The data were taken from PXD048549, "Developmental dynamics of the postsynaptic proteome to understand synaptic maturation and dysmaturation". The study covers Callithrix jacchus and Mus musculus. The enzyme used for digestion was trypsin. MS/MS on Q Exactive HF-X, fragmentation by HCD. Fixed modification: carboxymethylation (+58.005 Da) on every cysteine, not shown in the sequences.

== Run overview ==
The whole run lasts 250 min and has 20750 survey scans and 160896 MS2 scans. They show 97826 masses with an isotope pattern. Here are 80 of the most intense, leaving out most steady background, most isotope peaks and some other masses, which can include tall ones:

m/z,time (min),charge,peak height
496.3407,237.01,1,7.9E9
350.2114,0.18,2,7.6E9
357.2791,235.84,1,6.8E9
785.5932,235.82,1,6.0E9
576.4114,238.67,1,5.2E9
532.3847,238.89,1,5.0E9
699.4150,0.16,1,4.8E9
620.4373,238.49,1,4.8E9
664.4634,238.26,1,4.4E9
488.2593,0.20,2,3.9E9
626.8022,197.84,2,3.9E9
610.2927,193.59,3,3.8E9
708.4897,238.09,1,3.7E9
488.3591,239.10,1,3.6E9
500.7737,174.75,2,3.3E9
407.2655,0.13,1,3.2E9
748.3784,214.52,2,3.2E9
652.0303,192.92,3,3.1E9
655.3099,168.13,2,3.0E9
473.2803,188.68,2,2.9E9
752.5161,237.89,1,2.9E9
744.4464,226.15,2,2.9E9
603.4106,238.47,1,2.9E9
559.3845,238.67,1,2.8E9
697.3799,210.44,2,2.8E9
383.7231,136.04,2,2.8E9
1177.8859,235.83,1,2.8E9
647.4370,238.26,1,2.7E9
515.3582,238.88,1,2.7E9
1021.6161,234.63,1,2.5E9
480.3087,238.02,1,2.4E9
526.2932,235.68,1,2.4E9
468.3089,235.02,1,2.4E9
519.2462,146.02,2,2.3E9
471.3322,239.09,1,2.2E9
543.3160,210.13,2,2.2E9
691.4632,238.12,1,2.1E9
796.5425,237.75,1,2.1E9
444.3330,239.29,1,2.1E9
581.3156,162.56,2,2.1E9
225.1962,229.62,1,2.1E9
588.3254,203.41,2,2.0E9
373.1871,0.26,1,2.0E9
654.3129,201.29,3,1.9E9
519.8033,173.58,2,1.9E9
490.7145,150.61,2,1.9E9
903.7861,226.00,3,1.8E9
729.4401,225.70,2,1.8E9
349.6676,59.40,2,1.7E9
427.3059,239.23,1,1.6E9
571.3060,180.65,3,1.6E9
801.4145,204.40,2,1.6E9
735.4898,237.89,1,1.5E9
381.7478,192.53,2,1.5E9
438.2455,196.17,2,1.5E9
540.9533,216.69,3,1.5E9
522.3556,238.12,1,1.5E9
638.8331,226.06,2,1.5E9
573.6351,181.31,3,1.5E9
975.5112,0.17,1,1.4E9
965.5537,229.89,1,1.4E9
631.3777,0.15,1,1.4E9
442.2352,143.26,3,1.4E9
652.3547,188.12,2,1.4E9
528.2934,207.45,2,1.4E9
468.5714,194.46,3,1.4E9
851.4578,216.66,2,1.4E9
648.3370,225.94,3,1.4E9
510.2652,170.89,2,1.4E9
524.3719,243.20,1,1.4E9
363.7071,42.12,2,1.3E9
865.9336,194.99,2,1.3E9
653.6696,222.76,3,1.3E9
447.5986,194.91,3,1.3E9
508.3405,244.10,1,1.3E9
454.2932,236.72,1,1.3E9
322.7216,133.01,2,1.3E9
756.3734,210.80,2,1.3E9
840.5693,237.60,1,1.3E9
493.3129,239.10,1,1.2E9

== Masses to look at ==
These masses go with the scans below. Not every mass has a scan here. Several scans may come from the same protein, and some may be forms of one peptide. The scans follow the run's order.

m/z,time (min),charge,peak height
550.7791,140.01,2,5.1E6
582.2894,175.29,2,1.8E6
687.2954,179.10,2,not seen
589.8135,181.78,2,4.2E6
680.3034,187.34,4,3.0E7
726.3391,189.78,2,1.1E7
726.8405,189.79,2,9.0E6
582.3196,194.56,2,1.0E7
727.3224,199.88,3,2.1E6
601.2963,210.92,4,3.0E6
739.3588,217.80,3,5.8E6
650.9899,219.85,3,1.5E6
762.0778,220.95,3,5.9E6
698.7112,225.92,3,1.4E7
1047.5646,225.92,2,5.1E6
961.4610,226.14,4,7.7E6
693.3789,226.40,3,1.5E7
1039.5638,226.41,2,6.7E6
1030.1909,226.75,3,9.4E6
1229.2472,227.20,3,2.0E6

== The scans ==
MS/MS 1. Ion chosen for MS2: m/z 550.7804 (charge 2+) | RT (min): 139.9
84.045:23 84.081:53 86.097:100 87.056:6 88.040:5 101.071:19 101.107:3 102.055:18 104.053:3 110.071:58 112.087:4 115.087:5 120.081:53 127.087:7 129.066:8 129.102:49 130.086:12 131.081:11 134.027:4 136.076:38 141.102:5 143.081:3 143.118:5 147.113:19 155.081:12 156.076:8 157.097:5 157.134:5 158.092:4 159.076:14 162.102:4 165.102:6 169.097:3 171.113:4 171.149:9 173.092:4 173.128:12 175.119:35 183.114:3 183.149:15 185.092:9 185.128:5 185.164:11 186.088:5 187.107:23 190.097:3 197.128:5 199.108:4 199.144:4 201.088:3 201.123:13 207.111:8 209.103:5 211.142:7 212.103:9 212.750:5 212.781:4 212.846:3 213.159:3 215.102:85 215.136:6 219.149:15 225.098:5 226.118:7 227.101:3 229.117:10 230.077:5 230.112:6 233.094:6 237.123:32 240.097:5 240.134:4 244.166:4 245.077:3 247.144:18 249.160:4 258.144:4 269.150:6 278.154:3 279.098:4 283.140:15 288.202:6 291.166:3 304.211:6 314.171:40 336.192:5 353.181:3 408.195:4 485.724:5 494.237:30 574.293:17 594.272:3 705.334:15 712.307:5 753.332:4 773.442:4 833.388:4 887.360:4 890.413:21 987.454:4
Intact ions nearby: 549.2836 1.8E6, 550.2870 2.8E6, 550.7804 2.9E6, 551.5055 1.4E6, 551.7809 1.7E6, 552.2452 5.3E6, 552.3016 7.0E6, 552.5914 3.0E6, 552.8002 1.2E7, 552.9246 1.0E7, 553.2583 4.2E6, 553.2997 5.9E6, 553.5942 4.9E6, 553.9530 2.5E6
Ranked matches: {"LPGQMGNIDR": "99%"}
Source protein: Large ribosomal subunit protein uL3m (MRPL3, F7IC68)
Peak annotations:
- L/I immonium, 86.10
- y1, 175.12
- y9^2, 494.24
- Q-17 immonium, 84.05
- y8, 890.41
- Q immonium, 101.07
- y5, 574.29
- y6, 705.33
- int. PGQ, 283.14
- a2, 183.15
- b2, 211.14
- N immonium, 87.06
- y9-17^2, 485.72
- D immonium, 88.04
- y7, 833.39
- y1-17, 158.09
- R-17 immonium, 112.09
- y7-18^2, 408.20
- M immonium, 104.05

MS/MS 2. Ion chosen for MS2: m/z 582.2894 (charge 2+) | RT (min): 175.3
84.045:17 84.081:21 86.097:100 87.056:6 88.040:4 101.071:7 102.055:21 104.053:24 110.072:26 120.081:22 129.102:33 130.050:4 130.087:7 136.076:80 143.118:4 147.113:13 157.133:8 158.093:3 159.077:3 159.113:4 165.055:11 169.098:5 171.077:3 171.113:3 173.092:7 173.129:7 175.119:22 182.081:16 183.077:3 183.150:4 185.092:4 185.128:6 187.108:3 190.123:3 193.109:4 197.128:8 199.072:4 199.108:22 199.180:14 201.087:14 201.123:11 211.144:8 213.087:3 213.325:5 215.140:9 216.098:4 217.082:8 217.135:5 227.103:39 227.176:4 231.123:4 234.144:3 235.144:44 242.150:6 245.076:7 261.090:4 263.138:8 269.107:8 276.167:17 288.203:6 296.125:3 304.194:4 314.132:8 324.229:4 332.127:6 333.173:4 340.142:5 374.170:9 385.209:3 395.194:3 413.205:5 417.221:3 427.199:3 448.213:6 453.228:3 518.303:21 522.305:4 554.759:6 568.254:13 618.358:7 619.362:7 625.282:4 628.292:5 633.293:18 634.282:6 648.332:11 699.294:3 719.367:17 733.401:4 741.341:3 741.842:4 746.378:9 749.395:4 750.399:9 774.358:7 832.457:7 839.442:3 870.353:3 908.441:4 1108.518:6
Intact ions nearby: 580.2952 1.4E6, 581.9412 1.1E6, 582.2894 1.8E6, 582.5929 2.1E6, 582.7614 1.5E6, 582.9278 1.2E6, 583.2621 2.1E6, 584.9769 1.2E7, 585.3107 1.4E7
Ranked matches: {"EAMLASLGDTR": "99%"}
Source protein: Adenylate kinase isoenzyme 5 (AK5, A0A5F4VS34)
Peak annotations:
- L/I immonium, 86.10
- M immonium, 104.05
- y1, 175.12
- a1, 102.06
- y2, 276.17
- y7, 719.37
- E-18 immonium, 84.05
- b2, 201.09
- y6, 648.33
- y3-17, 374.17
- y8, 832.46
- a2, 173.09
- b3, 332.13
- y4, 448.21
- D immonium, 88.04
- y1-17, 158.09
- b4-18, 427.20
- b2-18, 183.08

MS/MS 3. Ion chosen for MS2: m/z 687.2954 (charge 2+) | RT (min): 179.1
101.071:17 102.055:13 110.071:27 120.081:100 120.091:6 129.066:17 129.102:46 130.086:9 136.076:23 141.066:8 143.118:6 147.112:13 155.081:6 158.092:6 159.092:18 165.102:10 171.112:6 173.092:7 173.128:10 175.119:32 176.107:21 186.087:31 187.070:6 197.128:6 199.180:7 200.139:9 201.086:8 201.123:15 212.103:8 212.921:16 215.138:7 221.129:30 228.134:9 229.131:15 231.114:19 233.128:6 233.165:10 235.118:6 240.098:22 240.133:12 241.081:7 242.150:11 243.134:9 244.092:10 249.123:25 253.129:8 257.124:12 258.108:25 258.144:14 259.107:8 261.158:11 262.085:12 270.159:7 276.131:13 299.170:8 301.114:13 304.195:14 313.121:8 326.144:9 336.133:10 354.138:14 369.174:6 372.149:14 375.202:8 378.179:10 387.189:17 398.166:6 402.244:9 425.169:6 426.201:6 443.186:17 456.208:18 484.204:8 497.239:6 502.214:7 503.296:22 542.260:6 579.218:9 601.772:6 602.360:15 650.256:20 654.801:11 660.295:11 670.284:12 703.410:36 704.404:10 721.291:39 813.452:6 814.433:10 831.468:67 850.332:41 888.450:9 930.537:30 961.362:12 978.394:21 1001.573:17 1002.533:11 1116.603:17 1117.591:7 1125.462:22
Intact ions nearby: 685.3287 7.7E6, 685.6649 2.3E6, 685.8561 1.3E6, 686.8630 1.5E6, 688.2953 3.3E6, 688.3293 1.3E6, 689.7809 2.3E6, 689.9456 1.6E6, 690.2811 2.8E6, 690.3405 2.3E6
Ranked matches: {"FTFQEAANECR": "99%"}
Source protein: Uncharacterized protein (F7FLU4)
Peak annotations:
- F immonium, 120.08
- y7, 850.33
- y6, 721.29
- y1, 175.12
- a2, 221.13
- b2, 249.12
- y9, 1125.46
- y8, 978.39
- y5, 650.26
- b2-18, 231.11
- Q immonium, 101.07
- E immonium, 102.06
- int. AAN, 257.12
- y8-17, 961.36
- y2, 336.13
- b3-18, 378.18
- y4, 579.22
- y1-17, 158.09

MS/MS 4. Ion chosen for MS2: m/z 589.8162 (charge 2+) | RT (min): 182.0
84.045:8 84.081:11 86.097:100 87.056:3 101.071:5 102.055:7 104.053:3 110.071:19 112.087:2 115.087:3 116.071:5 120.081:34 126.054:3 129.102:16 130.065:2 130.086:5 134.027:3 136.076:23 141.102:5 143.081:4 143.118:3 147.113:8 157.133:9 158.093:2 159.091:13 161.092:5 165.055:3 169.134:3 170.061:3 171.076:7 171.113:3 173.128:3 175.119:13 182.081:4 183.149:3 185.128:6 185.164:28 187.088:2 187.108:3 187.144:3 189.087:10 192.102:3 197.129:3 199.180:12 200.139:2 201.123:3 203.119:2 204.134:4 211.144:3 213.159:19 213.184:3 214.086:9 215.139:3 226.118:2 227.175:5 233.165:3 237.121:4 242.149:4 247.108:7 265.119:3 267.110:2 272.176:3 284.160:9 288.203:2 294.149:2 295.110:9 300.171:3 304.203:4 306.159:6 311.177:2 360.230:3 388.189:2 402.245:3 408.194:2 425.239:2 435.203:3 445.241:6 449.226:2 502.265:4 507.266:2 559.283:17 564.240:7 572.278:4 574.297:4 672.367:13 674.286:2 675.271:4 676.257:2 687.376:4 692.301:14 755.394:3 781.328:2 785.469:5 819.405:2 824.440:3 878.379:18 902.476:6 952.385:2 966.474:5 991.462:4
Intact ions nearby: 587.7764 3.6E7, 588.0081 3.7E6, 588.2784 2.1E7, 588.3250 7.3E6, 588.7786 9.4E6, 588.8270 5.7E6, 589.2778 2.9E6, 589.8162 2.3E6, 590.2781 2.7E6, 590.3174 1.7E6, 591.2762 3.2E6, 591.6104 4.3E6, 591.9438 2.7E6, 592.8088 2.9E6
Ranked matches: {"VIFM[Oxidation]IGGPGSGK": "99%"}
Source protein: Adenylate kinase isoenzyme 5 (AK5, A0A5F4VS34)
Peak annotations:
- L/I immonium, 86.10
- F immonium, 120.08
- a2, 185.16
- b2, 213.16
- y7, 559.28
- y1-18, 129.10
- y8, 672.37
- K-17 immonium, 84.08
- y1, 147.11
- y10-64, 902.48
- y5, 445.24
- y1-17, 130.09
- y10, 966.47
- y6, 502.27
- y2, 204.13
- b3, 360.23
- M immonium, 104.05
- y2-17, 187.11
- int. IFM[Oxidation], 408.19
- b4, 507.27
- y9, 819.41

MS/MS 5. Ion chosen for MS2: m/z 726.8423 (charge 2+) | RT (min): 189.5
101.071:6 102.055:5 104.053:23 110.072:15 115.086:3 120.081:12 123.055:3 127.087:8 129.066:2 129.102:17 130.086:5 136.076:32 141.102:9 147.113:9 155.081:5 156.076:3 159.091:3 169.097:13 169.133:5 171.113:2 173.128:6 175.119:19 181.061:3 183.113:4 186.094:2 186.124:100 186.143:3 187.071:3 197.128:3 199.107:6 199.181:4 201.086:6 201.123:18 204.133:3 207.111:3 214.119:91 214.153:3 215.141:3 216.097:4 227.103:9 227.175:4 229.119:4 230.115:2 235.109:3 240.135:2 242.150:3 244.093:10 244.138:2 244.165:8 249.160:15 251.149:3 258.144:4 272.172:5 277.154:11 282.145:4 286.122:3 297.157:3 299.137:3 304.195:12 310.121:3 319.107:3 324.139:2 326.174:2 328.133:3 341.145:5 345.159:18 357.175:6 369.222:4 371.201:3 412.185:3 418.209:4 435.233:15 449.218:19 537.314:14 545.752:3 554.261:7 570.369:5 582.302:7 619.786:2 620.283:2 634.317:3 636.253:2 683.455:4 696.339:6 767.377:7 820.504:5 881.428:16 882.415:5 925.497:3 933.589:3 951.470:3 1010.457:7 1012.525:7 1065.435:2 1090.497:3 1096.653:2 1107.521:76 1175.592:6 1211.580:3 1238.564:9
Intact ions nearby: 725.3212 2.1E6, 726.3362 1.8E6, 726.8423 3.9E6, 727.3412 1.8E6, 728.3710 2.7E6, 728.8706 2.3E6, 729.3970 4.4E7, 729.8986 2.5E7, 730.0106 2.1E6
Ranked matches: {"NVMPENANFPYR picked at isotope +1": "99%"}
Source protein: Adenylate kinase isoenzyme 5 (AK5, A0A5F4VS34)
Peak annotations:
- a2, 186.12
- b2, 214.12
- y9, 1107.52
- Y immonium, 136.08
- M immonium, 104.05
- y1, 175.12
- b3, 345.16
- y7, 881.43
- y3, 435.23
- F immonium, 120.08
- int. EN, 244.09
- int. PE, 227.10
- y10, 1238.56
- y9^2, 554.26
- y4, 582.30
- y6, 767.38
- y8, 1010.46
- int. PE-28, 199.11
- y5, 696.34
- E immonium, 102.06
- int. PEN, 341.15
- int. EN-28, 216.10
- y3-17, 418.21
- y9-17^2, 545.75
- y9-17, 1090.50
- int. PENA, 412.19
- b3-17, 328.13
- y10^2 13C, 620.28
- y10^2, 619.79

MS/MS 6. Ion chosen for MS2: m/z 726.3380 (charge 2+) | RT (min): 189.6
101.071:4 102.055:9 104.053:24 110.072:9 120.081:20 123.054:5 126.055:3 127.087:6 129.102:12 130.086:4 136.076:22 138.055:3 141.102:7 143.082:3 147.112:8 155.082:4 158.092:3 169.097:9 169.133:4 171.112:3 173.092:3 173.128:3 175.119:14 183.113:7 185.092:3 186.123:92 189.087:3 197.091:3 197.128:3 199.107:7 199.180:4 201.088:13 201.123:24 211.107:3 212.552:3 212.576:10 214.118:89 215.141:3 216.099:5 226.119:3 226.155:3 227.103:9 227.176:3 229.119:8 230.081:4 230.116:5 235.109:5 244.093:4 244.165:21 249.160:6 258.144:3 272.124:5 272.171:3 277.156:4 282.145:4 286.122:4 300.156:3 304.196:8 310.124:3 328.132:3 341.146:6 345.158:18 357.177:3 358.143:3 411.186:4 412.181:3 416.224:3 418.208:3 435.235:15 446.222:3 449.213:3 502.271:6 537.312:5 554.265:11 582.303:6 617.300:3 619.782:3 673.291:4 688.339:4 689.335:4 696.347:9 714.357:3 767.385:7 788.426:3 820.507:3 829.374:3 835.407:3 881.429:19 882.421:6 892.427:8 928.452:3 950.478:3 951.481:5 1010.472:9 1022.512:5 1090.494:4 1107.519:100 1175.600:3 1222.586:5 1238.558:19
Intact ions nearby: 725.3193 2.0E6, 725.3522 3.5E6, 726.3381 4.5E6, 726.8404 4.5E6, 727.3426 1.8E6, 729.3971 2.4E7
Ranked matches: {"NVMPENANFPYR": "99%"}
Source protein: Adenylate kinase isoenzyme 5 (AK5, A0A5F4VS34)
Peak annotations:
- y9, 1107.52
- a2, 186.12
- b2, 214.12
- M immonium, 104.05
- Y immonium, 136.08
- F immonium, 120.08
- y10, 1238.56
- y7, 881.43
- b3, 345.16
- y3, 435.24
- y1, 175.12
- y9^2, 554.27
- y8, 1010.47
- y5, 696.35
- E immonium, 102.06
- int. PE, 227.10
- y6, 767.39
- int. PE-28, 199.11
- int. PEN, 341.15
- y4, 582.30
- int. EN-28, 216.10
- int. EN, 244.09
- int. PENANF, 673.29
- y9-17, 1090.49
- int. PENA, 412.18
- y1-17, 158.09
- y10^2, 619.78
- y3-17, 418.21
- b3-17, 328.13
- int. MPE, 358.14
- b2-17, 197.09

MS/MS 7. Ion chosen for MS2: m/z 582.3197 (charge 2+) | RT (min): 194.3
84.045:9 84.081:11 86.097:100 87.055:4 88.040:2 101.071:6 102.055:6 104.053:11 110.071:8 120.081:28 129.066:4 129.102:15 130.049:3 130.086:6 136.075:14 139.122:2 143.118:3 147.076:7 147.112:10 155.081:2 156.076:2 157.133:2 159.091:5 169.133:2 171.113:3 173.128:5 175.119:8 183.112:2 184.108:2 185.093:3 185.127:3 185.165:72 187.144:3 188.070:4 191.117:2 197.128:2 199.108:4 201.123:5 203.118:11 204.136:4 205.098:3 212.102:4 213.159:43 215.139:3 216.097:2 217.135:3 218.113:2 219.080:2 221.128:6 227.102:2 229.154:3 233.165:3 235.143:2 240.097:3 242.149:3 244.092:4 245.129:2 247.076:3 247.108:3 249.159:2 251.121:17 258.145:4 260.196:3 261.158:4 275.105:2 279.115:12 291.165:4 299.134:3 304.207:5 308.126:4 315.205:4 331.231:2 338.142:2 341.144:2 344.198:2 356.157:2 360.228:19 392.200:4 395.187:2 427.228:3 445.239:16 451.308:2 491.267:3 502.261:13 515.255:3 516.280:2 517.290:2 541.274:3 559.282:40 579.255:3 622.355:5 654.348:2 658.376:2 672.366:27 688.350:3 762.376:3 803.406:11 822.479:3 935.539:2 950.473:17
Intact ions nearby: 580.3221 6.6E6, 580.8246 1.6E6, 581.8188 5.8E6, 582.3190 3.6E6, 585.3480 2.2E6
Ranked matches: {"VIFMIGGPGSGK picked at isotope +1": "99%"}
Source protein: Adenylate kinase isoenzyme 5 (AK5, A0A5F4VS34)
Peak annotations:
- L/I immonium, 86.10
- a2, 185.17
- b2, 213.16
- y7, 559.28
- F immonium, 120.08
- y8, 672.37
- b3, 360.23
- y10, 950.47
- int. FM-28, 251.12
- y5, 445.24
- y1-18, 129.10
- y6, 502.26
- int. FM, 279.12
- K-17 immonium, 84.08
- M immonium, 104.05
- y9, 803.41
- y1, 147.11
- y1-17, 130.09
- y3, 291.17
- int. IFM, 392.20
- int. GGP, 212.10
- int. IF, 261.16
- y2, 204.14
- y5-18, 427.23
- int. IG-28, 143.12
- int. IG, 171.11
- int. MI-28, 217.14
- y7-18, 541.27
- int. GPGS, 299.13
- int. IF-28, 233.17
- b4, 491.27
- int. GP, 155.08
- int. MI, 245.13

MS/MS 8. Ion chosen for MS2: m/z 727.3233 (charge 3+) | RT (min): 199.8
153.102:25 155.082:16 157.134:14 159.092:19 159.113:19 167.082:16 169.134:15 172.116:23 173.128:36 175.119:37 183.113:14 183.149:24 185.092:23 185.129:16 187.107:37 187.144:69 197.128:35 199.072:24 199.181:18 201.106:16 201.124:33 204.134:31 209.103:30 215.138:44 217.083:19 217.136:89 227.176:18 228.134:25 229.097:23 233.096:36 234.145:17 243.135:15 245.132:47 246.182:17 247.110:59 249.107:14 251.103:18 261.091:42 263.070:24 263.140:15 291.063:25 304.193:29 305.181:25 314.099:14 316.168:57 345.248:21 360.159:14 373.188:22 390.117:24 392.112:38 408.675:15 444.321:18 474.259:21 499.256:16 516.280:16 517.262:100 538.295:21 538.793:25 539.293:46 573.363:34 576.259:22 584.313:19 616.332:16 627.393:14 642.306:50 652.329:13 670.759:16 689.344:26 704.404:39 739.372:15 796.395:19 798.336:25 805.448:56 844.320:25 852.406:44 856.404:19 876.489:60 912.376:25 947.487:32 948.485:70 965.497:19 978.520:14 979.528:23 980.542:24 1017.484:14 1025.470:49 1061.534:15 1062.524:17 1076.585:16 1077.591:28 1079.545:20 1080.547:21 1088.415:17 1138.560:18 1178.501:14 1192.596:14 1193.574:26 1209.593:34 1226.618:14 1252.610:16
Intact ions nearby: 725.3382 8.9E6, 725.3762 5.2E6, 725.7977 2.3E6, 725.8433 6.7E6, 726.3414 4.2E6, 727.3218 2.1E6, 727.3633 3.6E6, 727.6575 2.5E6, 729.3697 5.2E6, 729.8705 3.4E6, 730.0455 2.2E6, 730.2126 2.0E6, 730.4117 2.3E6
Ranked matches: {"CEVM[Oxidation]HGIEDSEATMEVVVK": "90%"}
Source protein: Uncharacterized protein (F7FLU4)
Peak annotations:
- y8, 876.49
- y7, 805.45
- y6, 704.40
- y3^2, 173.13
- y5, 573.36
- b7, 844.32
- b2, 291.06
- a2, 263.07
- y3, 345.25
- y4, 444.32
- b9, 1088.42
- y2, 246.18

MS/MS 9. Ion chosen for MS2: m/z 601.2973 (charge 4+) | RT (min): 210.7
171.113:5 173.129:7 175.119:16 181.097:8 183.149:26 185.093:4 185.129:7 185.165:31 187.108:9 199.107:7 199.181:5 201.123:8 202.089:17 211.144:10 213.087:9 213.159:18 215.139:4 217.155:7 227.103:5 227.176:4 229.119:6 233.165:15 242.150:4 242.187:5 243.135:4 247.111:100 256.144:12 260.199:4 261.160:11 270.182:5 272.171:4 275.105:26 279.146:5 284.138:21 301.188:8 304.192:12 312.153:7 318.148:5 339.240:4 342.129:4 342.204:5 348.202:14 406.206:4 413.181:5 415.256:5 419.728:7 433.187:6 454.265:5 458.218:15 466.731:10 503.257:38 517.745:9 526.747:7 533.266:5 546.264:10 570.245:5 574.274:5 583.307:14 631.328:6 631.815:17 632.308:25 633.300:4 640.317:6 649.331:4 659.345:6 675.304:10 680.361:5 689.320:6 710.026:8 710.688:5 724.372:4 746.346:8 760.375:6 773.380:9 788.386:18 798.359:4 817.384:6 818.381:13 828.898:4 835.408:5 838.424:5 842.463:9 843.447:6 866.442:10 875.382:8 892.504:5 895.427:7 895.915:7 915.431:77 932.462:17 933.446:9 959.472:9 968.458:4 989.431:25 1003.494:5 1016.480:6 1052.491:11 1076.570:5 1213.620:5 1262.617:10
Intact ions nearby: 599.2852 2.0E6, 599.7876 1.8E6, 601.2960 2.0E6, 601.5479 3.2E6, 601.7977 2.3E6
Ranked matches: {"LCPLKDEPWPIHPWEPGSSR": "99%"}
Source protein: Large ribosomal subunit protein uL3m (MRPL3, F7IC68)
Peak annotations:
- a2, 247.11
- y8, 915.43
- y5, 503.26
- b2, 275.11
- y6, 632.31
- y11^2, 631.82
- y1, 175.12
- y8^2, 458.22
- int. PIH, 348.20
- int. PLKDE, 583.31
- y7, 818.38
- y9, 1052.49
- y11, 1262.62
- y16^2, 959.47
- y9-18^2, 517.75
- y13^2, 773.38
- y18^3, 710.03
- y9^2, 526.75
- y15^2, 895.43
- int. PIHPWE, 760.38
- int. PLKDEP, 680.36
- int. PLKD, 454.27
- int. EPW, 413.18
- y14-18^2, 828.90
- y4, 406.21
- int. PLK, 339.24
- int. DEP, 342.13

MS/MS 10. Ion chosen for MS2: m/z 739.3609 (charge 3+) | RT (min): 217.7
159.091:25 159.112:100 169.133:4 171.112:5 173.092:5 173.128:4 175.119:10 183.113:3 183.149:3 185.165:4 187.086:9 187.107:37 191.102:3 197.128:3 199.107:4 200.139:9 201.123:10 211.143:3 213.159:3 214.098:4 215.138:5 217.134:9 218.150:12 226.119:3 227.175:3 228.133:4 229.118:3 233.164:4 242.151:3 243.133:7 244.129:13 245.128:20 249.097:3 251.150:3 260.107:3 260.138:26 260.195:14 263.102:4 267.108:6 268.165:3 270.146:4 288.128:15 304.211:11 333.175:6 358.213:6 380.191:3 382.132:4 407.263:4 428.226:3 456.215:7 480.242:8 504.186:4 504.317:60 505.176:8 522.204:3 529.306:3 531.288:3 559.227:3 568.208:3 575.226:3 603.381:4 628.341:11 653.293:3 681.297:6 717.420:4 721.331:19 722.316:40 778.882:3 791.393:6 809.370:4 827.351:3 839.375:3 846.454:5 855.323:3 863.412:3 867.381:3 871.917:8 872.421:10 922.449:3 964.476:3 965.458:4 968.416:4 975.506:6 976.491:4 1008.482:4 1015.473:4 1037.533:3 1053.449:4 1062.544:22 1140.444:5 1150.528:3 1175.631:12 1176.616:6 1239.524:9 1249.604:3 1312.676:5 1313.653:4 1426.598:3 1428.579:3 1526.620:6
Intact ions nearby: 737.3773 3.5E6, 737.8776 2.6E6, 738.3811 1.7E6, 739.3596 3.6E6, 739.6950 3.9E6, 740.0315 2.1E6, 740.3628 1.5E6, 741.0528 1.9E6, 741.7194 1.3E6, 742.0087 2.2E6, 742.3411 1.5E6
Ranked matches: {"SVTWWDEHLSEENVPFIK": "99%"}
Source protein: Large ribosomal subunit protein uL3m (MRPL3, F7IC68)
Peak annotations:
- a2, 159.11
- y4, 504.32
- b2, 187.11
- W immonium, 159.09
- y9, 1062.54
- y2, 260.20
- y10, 1175.63
- y14^2 13C, 872.42
- y14^2, 871.92
- b4-18, 456.22
- int. PFI, 358.21
- y8, 975.51
- y7, 846.45
- y11, 1312.68
- int. DEH, 382.13
- y5, 603.38
- y6, 717.42
- y16^2, 1015.47
- b3-18, 270.15
- y3, 407.26
- int. EHL, 380.19
- int. WDEH, 568.21
- y14-17^2, 863.41
- y13^2, 778.88

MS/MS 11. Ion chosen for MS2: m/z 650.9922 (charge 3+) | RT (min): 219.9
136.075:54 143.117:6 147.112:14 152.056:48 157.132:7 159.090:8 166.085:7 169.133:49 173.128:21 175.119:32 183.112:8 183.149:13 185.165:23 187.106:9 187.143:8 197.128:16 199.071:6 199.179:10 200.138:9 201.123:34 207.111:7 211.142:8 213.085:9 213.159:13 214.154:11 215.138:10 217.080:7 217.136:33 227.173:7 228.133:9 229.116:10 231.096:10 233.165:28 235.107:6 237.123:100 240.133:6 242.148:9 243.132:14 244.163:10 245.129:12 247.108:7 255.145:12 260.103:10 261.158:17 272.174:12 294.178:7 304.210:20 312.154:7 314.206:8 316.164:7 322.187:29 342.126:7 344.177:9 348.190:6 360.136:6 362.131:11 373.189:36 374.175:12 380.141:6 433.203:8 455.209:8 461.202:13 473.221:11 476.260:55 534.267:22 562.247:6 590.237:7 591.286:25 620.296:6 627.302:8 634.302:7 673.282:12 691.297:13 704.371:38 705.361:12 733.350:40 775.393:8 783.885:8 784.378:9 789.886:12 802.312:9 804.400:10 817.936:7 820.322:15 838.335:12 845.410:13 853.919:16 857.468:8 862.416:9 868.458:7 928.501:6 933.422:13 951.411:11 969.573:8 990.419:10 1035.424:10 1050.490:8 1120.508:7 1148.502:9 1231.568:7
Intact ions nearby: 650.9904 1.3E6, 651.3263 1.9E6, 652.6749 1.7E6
Ranked matches: {"LMQIPDEEGIVIDGFPR with a sodium ion in place of a proton (+21.982 Da) (unlocalised)": "90%"}
Source protein: Adenylate kinase isoenzyme 5 (AK5, A0A5F4VS34)
Peak annotations:
- y4, 476.26
- y13^2, 733.35
- y6, 704.37
- b3, 373.19
- a2, 217.14
- y1, 175.12
- y5, 591.29
- y15^2, 853.92
- y15-17^2, 845.41
- y2, 272.17
- y2-17, 255.15
- y14^2, 789.89
- b2, 245.13
- b9, 1035.42
- y6-17^2, 344.18
- int. IDGF, 433.20
- y11^2, 627.30

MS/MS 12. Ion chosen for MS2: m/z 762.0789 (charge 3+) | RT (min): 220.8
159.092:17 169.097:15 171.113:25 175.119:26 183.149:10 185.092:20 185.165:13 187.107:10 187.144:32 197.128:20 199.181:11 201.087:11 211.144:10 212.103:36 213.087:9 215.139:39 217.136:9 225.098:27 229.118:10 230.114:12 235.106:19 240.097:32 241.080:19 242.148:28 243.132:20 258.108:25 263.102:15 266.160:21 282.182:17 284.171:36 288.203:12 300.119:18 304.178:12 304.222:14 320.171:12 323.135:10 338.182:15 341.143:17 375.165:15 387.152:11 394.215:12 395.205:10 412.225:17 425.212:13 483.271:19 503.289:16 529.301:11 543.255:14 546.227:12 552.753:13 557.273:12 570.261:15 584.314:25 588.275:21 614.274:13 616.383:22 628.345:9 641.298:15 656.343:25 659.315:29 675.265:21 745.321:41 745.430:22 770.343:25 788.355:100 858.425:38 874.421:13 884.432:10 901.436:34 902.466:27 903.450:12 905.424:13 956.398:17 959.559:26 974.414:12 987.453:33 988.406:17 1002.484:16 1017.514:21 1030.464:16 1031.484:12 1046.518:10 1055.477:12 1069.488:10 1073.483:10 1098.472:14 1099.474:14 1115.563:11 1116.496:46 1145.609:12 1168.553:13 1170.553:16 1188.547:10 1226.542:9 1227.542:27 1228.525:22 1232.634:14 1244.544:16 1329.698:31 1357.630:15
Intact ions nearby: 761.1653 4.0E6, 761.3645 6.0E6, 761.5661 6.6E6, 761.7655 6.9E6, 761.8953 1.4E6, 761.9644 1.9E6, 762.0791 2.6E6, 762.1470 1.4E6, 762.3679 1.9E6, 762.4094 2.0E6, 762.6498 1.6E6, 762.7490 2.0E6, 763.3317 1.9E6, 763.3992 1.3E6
Ranked matches: {"VSLPNYPAIPSDATLEIQSLR": "90%"}
Source protein: Uncharacterized protein (F7FLU4)
Peak annotations:
- y12, 1329.70
- y1, 175.12
- y8, 959.56
- b6-18, 656.34
- y6, 745.43
- y5, 616.38
- b3-18, 282.18
- y4, 503.29
- b2-18, 169.10
- y11, 1232.63
- y2, 288.20
- y10, 1145.61
- b2, 187.11

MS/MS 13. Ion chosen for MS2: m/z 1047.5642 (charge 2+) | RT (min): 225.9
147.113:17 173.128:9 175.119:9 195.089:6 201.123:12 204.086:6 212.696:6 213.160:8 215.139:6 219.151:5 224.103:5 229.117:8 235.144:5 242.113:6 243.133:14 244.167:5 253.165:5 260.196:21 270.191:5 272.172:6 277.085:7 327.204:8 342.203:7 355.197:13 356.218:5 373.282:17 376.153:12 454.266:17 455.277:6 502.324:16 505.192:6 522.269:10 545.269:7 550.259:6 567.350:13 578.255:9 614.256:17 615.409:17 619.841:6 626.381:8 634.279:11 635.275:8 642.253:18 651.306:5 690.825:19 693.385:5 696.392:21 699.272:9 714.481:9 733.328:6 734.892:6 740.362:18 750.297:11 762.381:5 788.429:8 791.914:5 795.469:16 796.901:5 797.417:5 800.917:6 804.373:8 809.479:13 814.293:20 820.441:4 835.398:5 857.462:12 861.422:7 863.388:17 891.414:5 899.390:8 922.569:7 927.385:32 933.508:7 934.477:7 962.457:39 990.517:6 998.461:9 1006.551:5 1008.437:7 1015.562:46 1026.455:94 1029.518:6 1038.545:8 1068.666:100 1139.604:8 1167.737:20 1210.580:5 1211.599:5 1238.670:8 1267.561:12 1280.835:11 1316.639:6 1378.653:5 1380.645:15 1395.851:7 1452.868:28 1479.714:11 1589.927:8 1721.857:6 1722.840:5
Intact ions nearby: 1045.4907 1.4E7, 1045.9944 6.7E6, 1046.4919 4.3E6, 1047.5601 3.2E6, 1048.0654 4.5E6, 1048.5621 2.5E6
Ranked matches: {"DIM[Oxidation]EHGDLVPSGIVLELLK": "99%"}
Source protein: Adenylate kinase isoenzyme 5 (AK5, A0A5F4VS34)
Peak annotations:
- y10, 1068.67
- b9, 1026.46
- prec-64^2, 1015.56
- b9-64, 962.46
- b8, 927.39
- y14, 1452.87
- y2, 260.20
- y11, 1167.74
- b7, 814.29
- b13^2, 690.83
- b14^2, 740.36
- b5, 642.25
- y3, 373.28
- y5, 615.41
- b8-64, 863.39
- y1, 147.11
- int. PSGIV, 454.27
- a5, 614.26
- y15^2, 795.47
- y4, 502.32
- b13, 1380.65
- int. LE, 243.13
- int. PSGI, 355.20
- int. PSGIVL, 567.35
- a2, 201.12
- b12, 1267.56
- b3, 376.15
- b12^2, 634.28
- y12, 1280.84
- b14, 1479.71
- b6, 699.27
- a9, 998.46
- y6, 714.48
- b5-64, 578.26
- prec-18^2, 1038.55
- int. LV, 213.16
- b2, 229.12
- b6-64, 635.28
- y15, 1589.93
- a8, 899.39
- int. VLE, 342.20
- b9-18, 1008.44
- y13, 1395.85
- b16^2, 861.42
- y17^2, 933.51
- int. M[Oxidation]E, 277.09
- b16, 1721.86
- int. HG, 195.09
- int. LE-28, 215.14
- b4, 505.19
- b13-64, 1316.64
- int. PSG, 242.11
- b15^2, 796.90
- int. PSG-18, 224.10
- int. LEL, 356.22

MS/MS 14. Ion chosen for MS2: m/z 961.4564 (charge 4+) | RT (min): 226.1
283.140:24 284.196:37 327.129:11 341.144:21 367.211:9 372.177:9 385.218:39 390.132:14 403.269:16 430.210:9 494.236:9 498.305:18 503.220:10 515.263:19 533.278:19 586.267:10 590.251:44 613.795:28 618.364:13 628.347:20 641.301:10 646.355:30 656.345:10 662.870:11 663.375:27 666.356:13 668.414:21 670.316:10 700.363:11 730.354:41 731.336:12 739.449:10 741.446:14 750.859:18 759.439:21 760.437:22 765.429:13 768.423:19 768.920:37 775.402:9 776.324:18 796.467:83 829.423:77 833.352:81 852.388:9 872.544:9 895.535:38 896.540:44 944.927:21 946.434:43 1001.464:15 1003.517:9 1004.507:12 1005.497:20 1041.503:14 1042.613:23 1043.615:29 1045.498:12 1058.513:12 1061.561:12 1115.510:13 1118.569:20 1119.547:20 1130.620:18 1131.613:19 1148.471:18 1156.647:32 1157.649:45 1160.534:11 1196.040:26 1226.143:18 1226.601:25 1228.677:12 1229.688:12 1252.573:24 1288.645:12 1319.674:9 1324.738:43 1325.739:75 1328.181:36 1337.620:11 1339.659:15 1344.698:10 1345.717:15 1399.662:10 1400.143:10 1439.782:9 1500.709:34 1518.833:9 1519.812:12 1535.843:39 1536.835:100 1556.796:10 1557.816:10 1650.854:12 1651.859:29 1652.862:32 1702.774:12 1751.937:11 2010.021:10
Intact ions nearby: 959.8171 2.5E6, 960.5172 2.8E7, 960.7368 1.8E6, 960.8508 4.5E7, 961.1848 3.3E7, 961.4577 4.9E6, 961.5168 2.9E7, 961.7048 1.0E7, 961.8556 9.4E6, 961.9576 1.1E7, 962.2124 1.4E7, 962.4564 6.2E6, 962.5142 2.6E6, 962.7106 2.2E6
Ranked matches: {"IM[Oxidation]RPTDVPDQGLLCDLLWSDPDKDVLGWGENDR": "99%"}
Source protein: Serine/threonine-protein phosphatase (PPP1CB, U3EGJ6)
Peak annotations:
- y7, 833.35
- b7, 829.42
- y5, 590.25
- y8, 946.43
- b6, 730.35
- y13, 1500.71
- b11^2, 613.80
- y20^2, 1196.04
- b11, 1226.60
- y21^2, 1252.57
- int. PDQ, 341.14
- y16^2, 944.93
- y6, 776.32
- y13^2, 750.86
- y17^2, 1001.46
- b12, 1339.66
- int. LCD, 390.13
- b9, 1041.50
- b7-64, 765.43
- y19^2, 1115.51
- b6-64, 666.36
- y15, 1702.77
- y9, 1045.50
- y11, 1288.65
- y23^2, 1337.62
- y10, 1160.53
- int. LLCD, 503.22
- b24^2, 1399.66
- y11^3, 430.21
Likely also present: IIGFGSALLEEVDPNPANFVGAGIIHTK, charge 3, m/z 960.52; its peaks: b3 284.20, y3 385.22, y4 498.31, b7 646.36, y7 739.45, b8 759.44, y8 796.47, y9 895.54, y11 1156.65, y13 1324.74, b13 1344.70, y16 1650.85, b16 1652.86

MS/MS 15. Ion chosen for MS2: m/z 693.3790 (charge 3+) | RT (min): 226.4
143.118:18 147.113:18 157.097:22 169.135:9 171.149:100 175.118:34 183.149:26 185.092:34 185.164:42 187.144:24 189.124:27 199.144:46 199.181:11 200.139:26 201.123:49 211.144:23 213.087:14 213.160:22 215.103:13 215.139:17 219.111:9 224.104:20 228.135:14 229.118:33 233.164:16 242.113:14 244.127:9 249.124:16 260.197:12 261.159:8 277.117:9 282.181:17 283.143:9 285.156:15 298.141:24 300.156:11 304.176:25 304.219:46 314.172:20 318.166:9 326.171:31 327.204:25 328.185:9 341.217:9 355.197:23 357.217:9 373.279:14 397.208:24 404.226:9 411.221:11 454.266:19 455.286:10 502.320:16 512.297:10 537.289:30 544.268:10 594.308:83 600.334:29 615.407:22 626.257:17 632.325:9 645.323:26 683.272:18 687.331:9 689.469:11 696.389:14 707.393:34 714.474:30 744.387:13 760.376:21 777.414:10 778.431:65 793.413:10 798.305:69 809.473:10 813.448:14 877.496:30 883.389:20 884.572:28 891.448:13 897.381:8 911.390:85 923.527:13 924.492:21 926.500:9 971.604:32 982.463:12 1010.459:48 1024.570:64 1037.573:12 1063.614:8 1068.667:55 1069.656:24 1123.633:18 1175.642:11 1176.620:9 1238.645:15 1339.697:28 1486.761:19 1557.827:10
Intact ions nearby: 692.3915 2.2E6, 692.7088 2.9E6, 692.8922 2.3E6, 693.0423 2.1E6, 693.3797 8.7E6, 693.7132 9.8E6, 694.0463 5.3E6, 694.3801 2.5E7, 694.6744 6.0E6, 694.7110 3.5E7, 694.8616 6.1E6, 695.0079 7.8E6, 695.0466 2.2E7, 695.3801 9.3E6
Relative to scan 13, this peptide measures about 16.00 Da lighter. Recurring here: scan 13's b2, y1, y2, y3, y4, y5, y6 and y10. Shifted by that mass: that scan's b5 to 626.26, b6 to 683.27, b7 to 798.31, b8 to 911.39, b9 to 1010.46.
Ranked matches: {"DIMEHGDLVPSGIVLELLK": "99%"}
Source protein: Adenylate kinase isoenzyme 5 (AK5, A0A5F4VS34)
Peak annotations:
- b8, 911.39
- b7, 798.31
- y10, 1068.67
- a2, 201.12
- b9, 1010.46
- b2, 229.12
- y9, 971.60
- y6, 714.47
- y8, 884.57
- y3^2, 187.14
- int. PSGI, 355.20
- y5, 615.41
- int. PSG-18, 224.10
- a8, 883.39
- int. PSGIV, 454.27
- y1, 147.11
- b6, 683.27
- b5, 626.26
- y4, 502.32
- y3, 373.28
- int. PSG, 242.11
- a9, 982.46
- y2, 260.20
- int. IVLE, 455.29
- int. DLV, 328.19

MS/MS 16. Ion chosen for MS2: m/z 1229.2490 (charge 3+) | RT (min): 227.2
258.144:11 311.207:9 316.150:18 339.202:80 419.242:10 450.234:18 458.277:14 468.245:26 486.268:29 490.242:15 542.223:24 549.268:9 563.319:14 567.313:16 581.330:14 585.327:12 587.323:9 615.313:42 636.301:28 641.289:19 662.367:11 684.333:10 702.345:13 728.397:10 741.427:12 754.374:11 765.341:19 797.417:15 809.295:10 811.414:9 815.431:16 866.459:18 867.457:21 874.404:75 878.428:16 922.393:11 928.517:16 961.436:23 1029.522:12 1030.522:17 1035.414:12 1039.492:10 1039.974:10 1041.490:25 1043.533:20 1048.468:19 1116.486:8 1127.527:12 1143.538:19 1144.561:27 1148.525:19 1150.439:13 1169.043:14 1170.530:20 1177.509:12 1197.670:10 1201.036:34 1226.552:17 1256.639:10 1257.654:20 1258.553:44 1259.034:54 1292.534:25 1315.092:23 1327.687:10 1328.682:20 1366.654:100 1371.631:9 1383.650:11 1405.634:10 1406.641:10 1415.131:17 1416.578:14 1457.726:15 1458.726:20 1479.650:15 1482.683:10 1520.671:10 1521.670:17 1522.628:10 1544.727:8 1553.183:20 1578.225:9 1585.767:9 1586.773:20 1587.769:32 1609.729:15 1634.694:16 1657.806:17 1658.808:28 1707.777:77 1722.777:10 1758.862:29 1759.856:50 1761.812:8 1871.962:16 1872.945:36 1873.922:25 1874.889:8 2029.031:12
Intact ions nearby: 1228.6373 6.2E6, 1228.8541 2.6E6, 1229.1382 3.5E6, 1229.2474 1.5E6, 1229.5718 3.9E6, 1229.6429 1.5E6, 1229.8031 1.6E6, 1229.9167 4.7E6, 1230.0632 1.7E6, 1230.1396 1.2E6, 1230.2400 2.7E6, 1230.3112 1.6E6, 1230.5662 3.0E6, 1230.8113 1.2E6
Ranked matches: {"EIPQLFESLLN[Deamidated]GLM[Oxidation]CSKPEDPVEYLESCLQK": "98%"}
Source protein: Adenylate kinase isoenzyme 5 (AK5, A0A5F4VS34)
Peak annotations:
- y11, 1366.65
- int. IPQ, 339.20
- y14, 1707.78
- y21^2, 1258.55
- int. PQLFE, 615.31
- y20^2, 1201.04
- int. PQLF, 486.27
- y5, 636.30
- b4, 468.25
- y8, 1041.49
- y22^2, 1315.09
- y9, 1170.53
- y26^2, 1553.18
- y6, 765.34
- b4-18, 450.23
- y24^2, 1415.13
- y21-64^2, 1226.55
- y7, 878.43
- y27^2, 1609.73
- y25^2, 1479.65
- b5-18, 563.32
- b5, 581.33
- int. PQLFES, 702.35
- y2-17, 258.14
- y24-17^2, 1406.64
- b6, 728.40
- y4, 549.27
- y23^2, 1371.63
- b14-17, 1585.77
- b30-17^2, 1761.81

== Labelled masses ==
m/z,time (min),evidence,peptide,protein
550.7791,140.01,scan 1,LPGQMGNIDR,MRPL3
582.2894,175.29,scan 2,EAMLASLGDTR,AK5
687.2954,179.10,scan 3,FTFQEAANECR,Uncharacterized protein (F7FLU4)
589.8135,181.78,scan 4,VIFM[Oxidation]IGGPGSGK,AK5
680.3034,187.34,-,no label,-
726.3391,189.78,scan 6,NVMPENANFPYR,AK5
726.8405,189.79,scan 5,NVMPENANFPYR picked at isotope +1,AK5
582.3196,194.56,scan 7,VIFMIGGPGSGK picked at isotope +1,AK5
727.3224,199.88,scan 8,CEVM[Oxidation]HGIEDSEATMEVVVK,Uncharacterized protein (F7FLU4)
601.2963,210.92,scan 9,LCPLKDEPWPIHPWEPGSSR,MRPL3
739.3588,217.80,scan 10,SVTWWDEHLSEENVPFIK,MRPL3
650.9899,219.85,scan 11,"LMQIPDEEGIVIDGFPR plus a sodium ion in place of a proton (+21.982 Da), site not determined",AK5
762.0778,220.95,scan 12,VSLPNYPAIPSDATLEIQSLR,Uncharacterized protein (F7FLU4)
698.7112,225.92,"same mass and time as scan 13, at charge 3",DIM[Oxidation]EHGDLVPSGIVLELLK,AK5
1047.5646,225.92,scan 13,DIM[Oxidation]EHGDLVPSGIVLELLK,AK5
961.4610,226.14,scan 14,IM[Oxidation]RPTDVPDQGLLCDLLWSDPDKDVLGWGENDR,PPP1CB
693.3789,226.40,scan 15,DIMEHGDLVPSGIVLELLK,AK5
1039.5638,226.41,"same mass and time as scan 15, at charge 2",DIMEHGDLVPSGIVLELLK,AK5
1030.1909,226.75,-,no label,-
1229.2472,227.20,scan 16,EIPQLFESLLN[Deamidated]GLM[Oxidation]CSKPEDPVEYLESCLQK,AK5

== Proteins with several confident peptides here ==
- Scans 1, 9 and 10: 3 peptides of Large ribosomal subunit protein uL3m (MRPL3, F7IC68). These scans cover residues 73-90, 105-124 and 285-294 of its 376 residues.
- Scans 2, 4, 5, 6, 7, 11, 13, 15 and 16: 6 peptides of Adenylate kinase isoenzyme 5 (AK5, A0A5F4VS34). These scans cover residues 14-44, 82-93, 206-222, 381-392 and 430-459 of its 565 residues.
- Scans 3, 8 and 12: 3 peptides of Uncharacterized protein (F7FLU4). These scans cover residues 104-124, 133-151 and 264-274 of its 720 residues.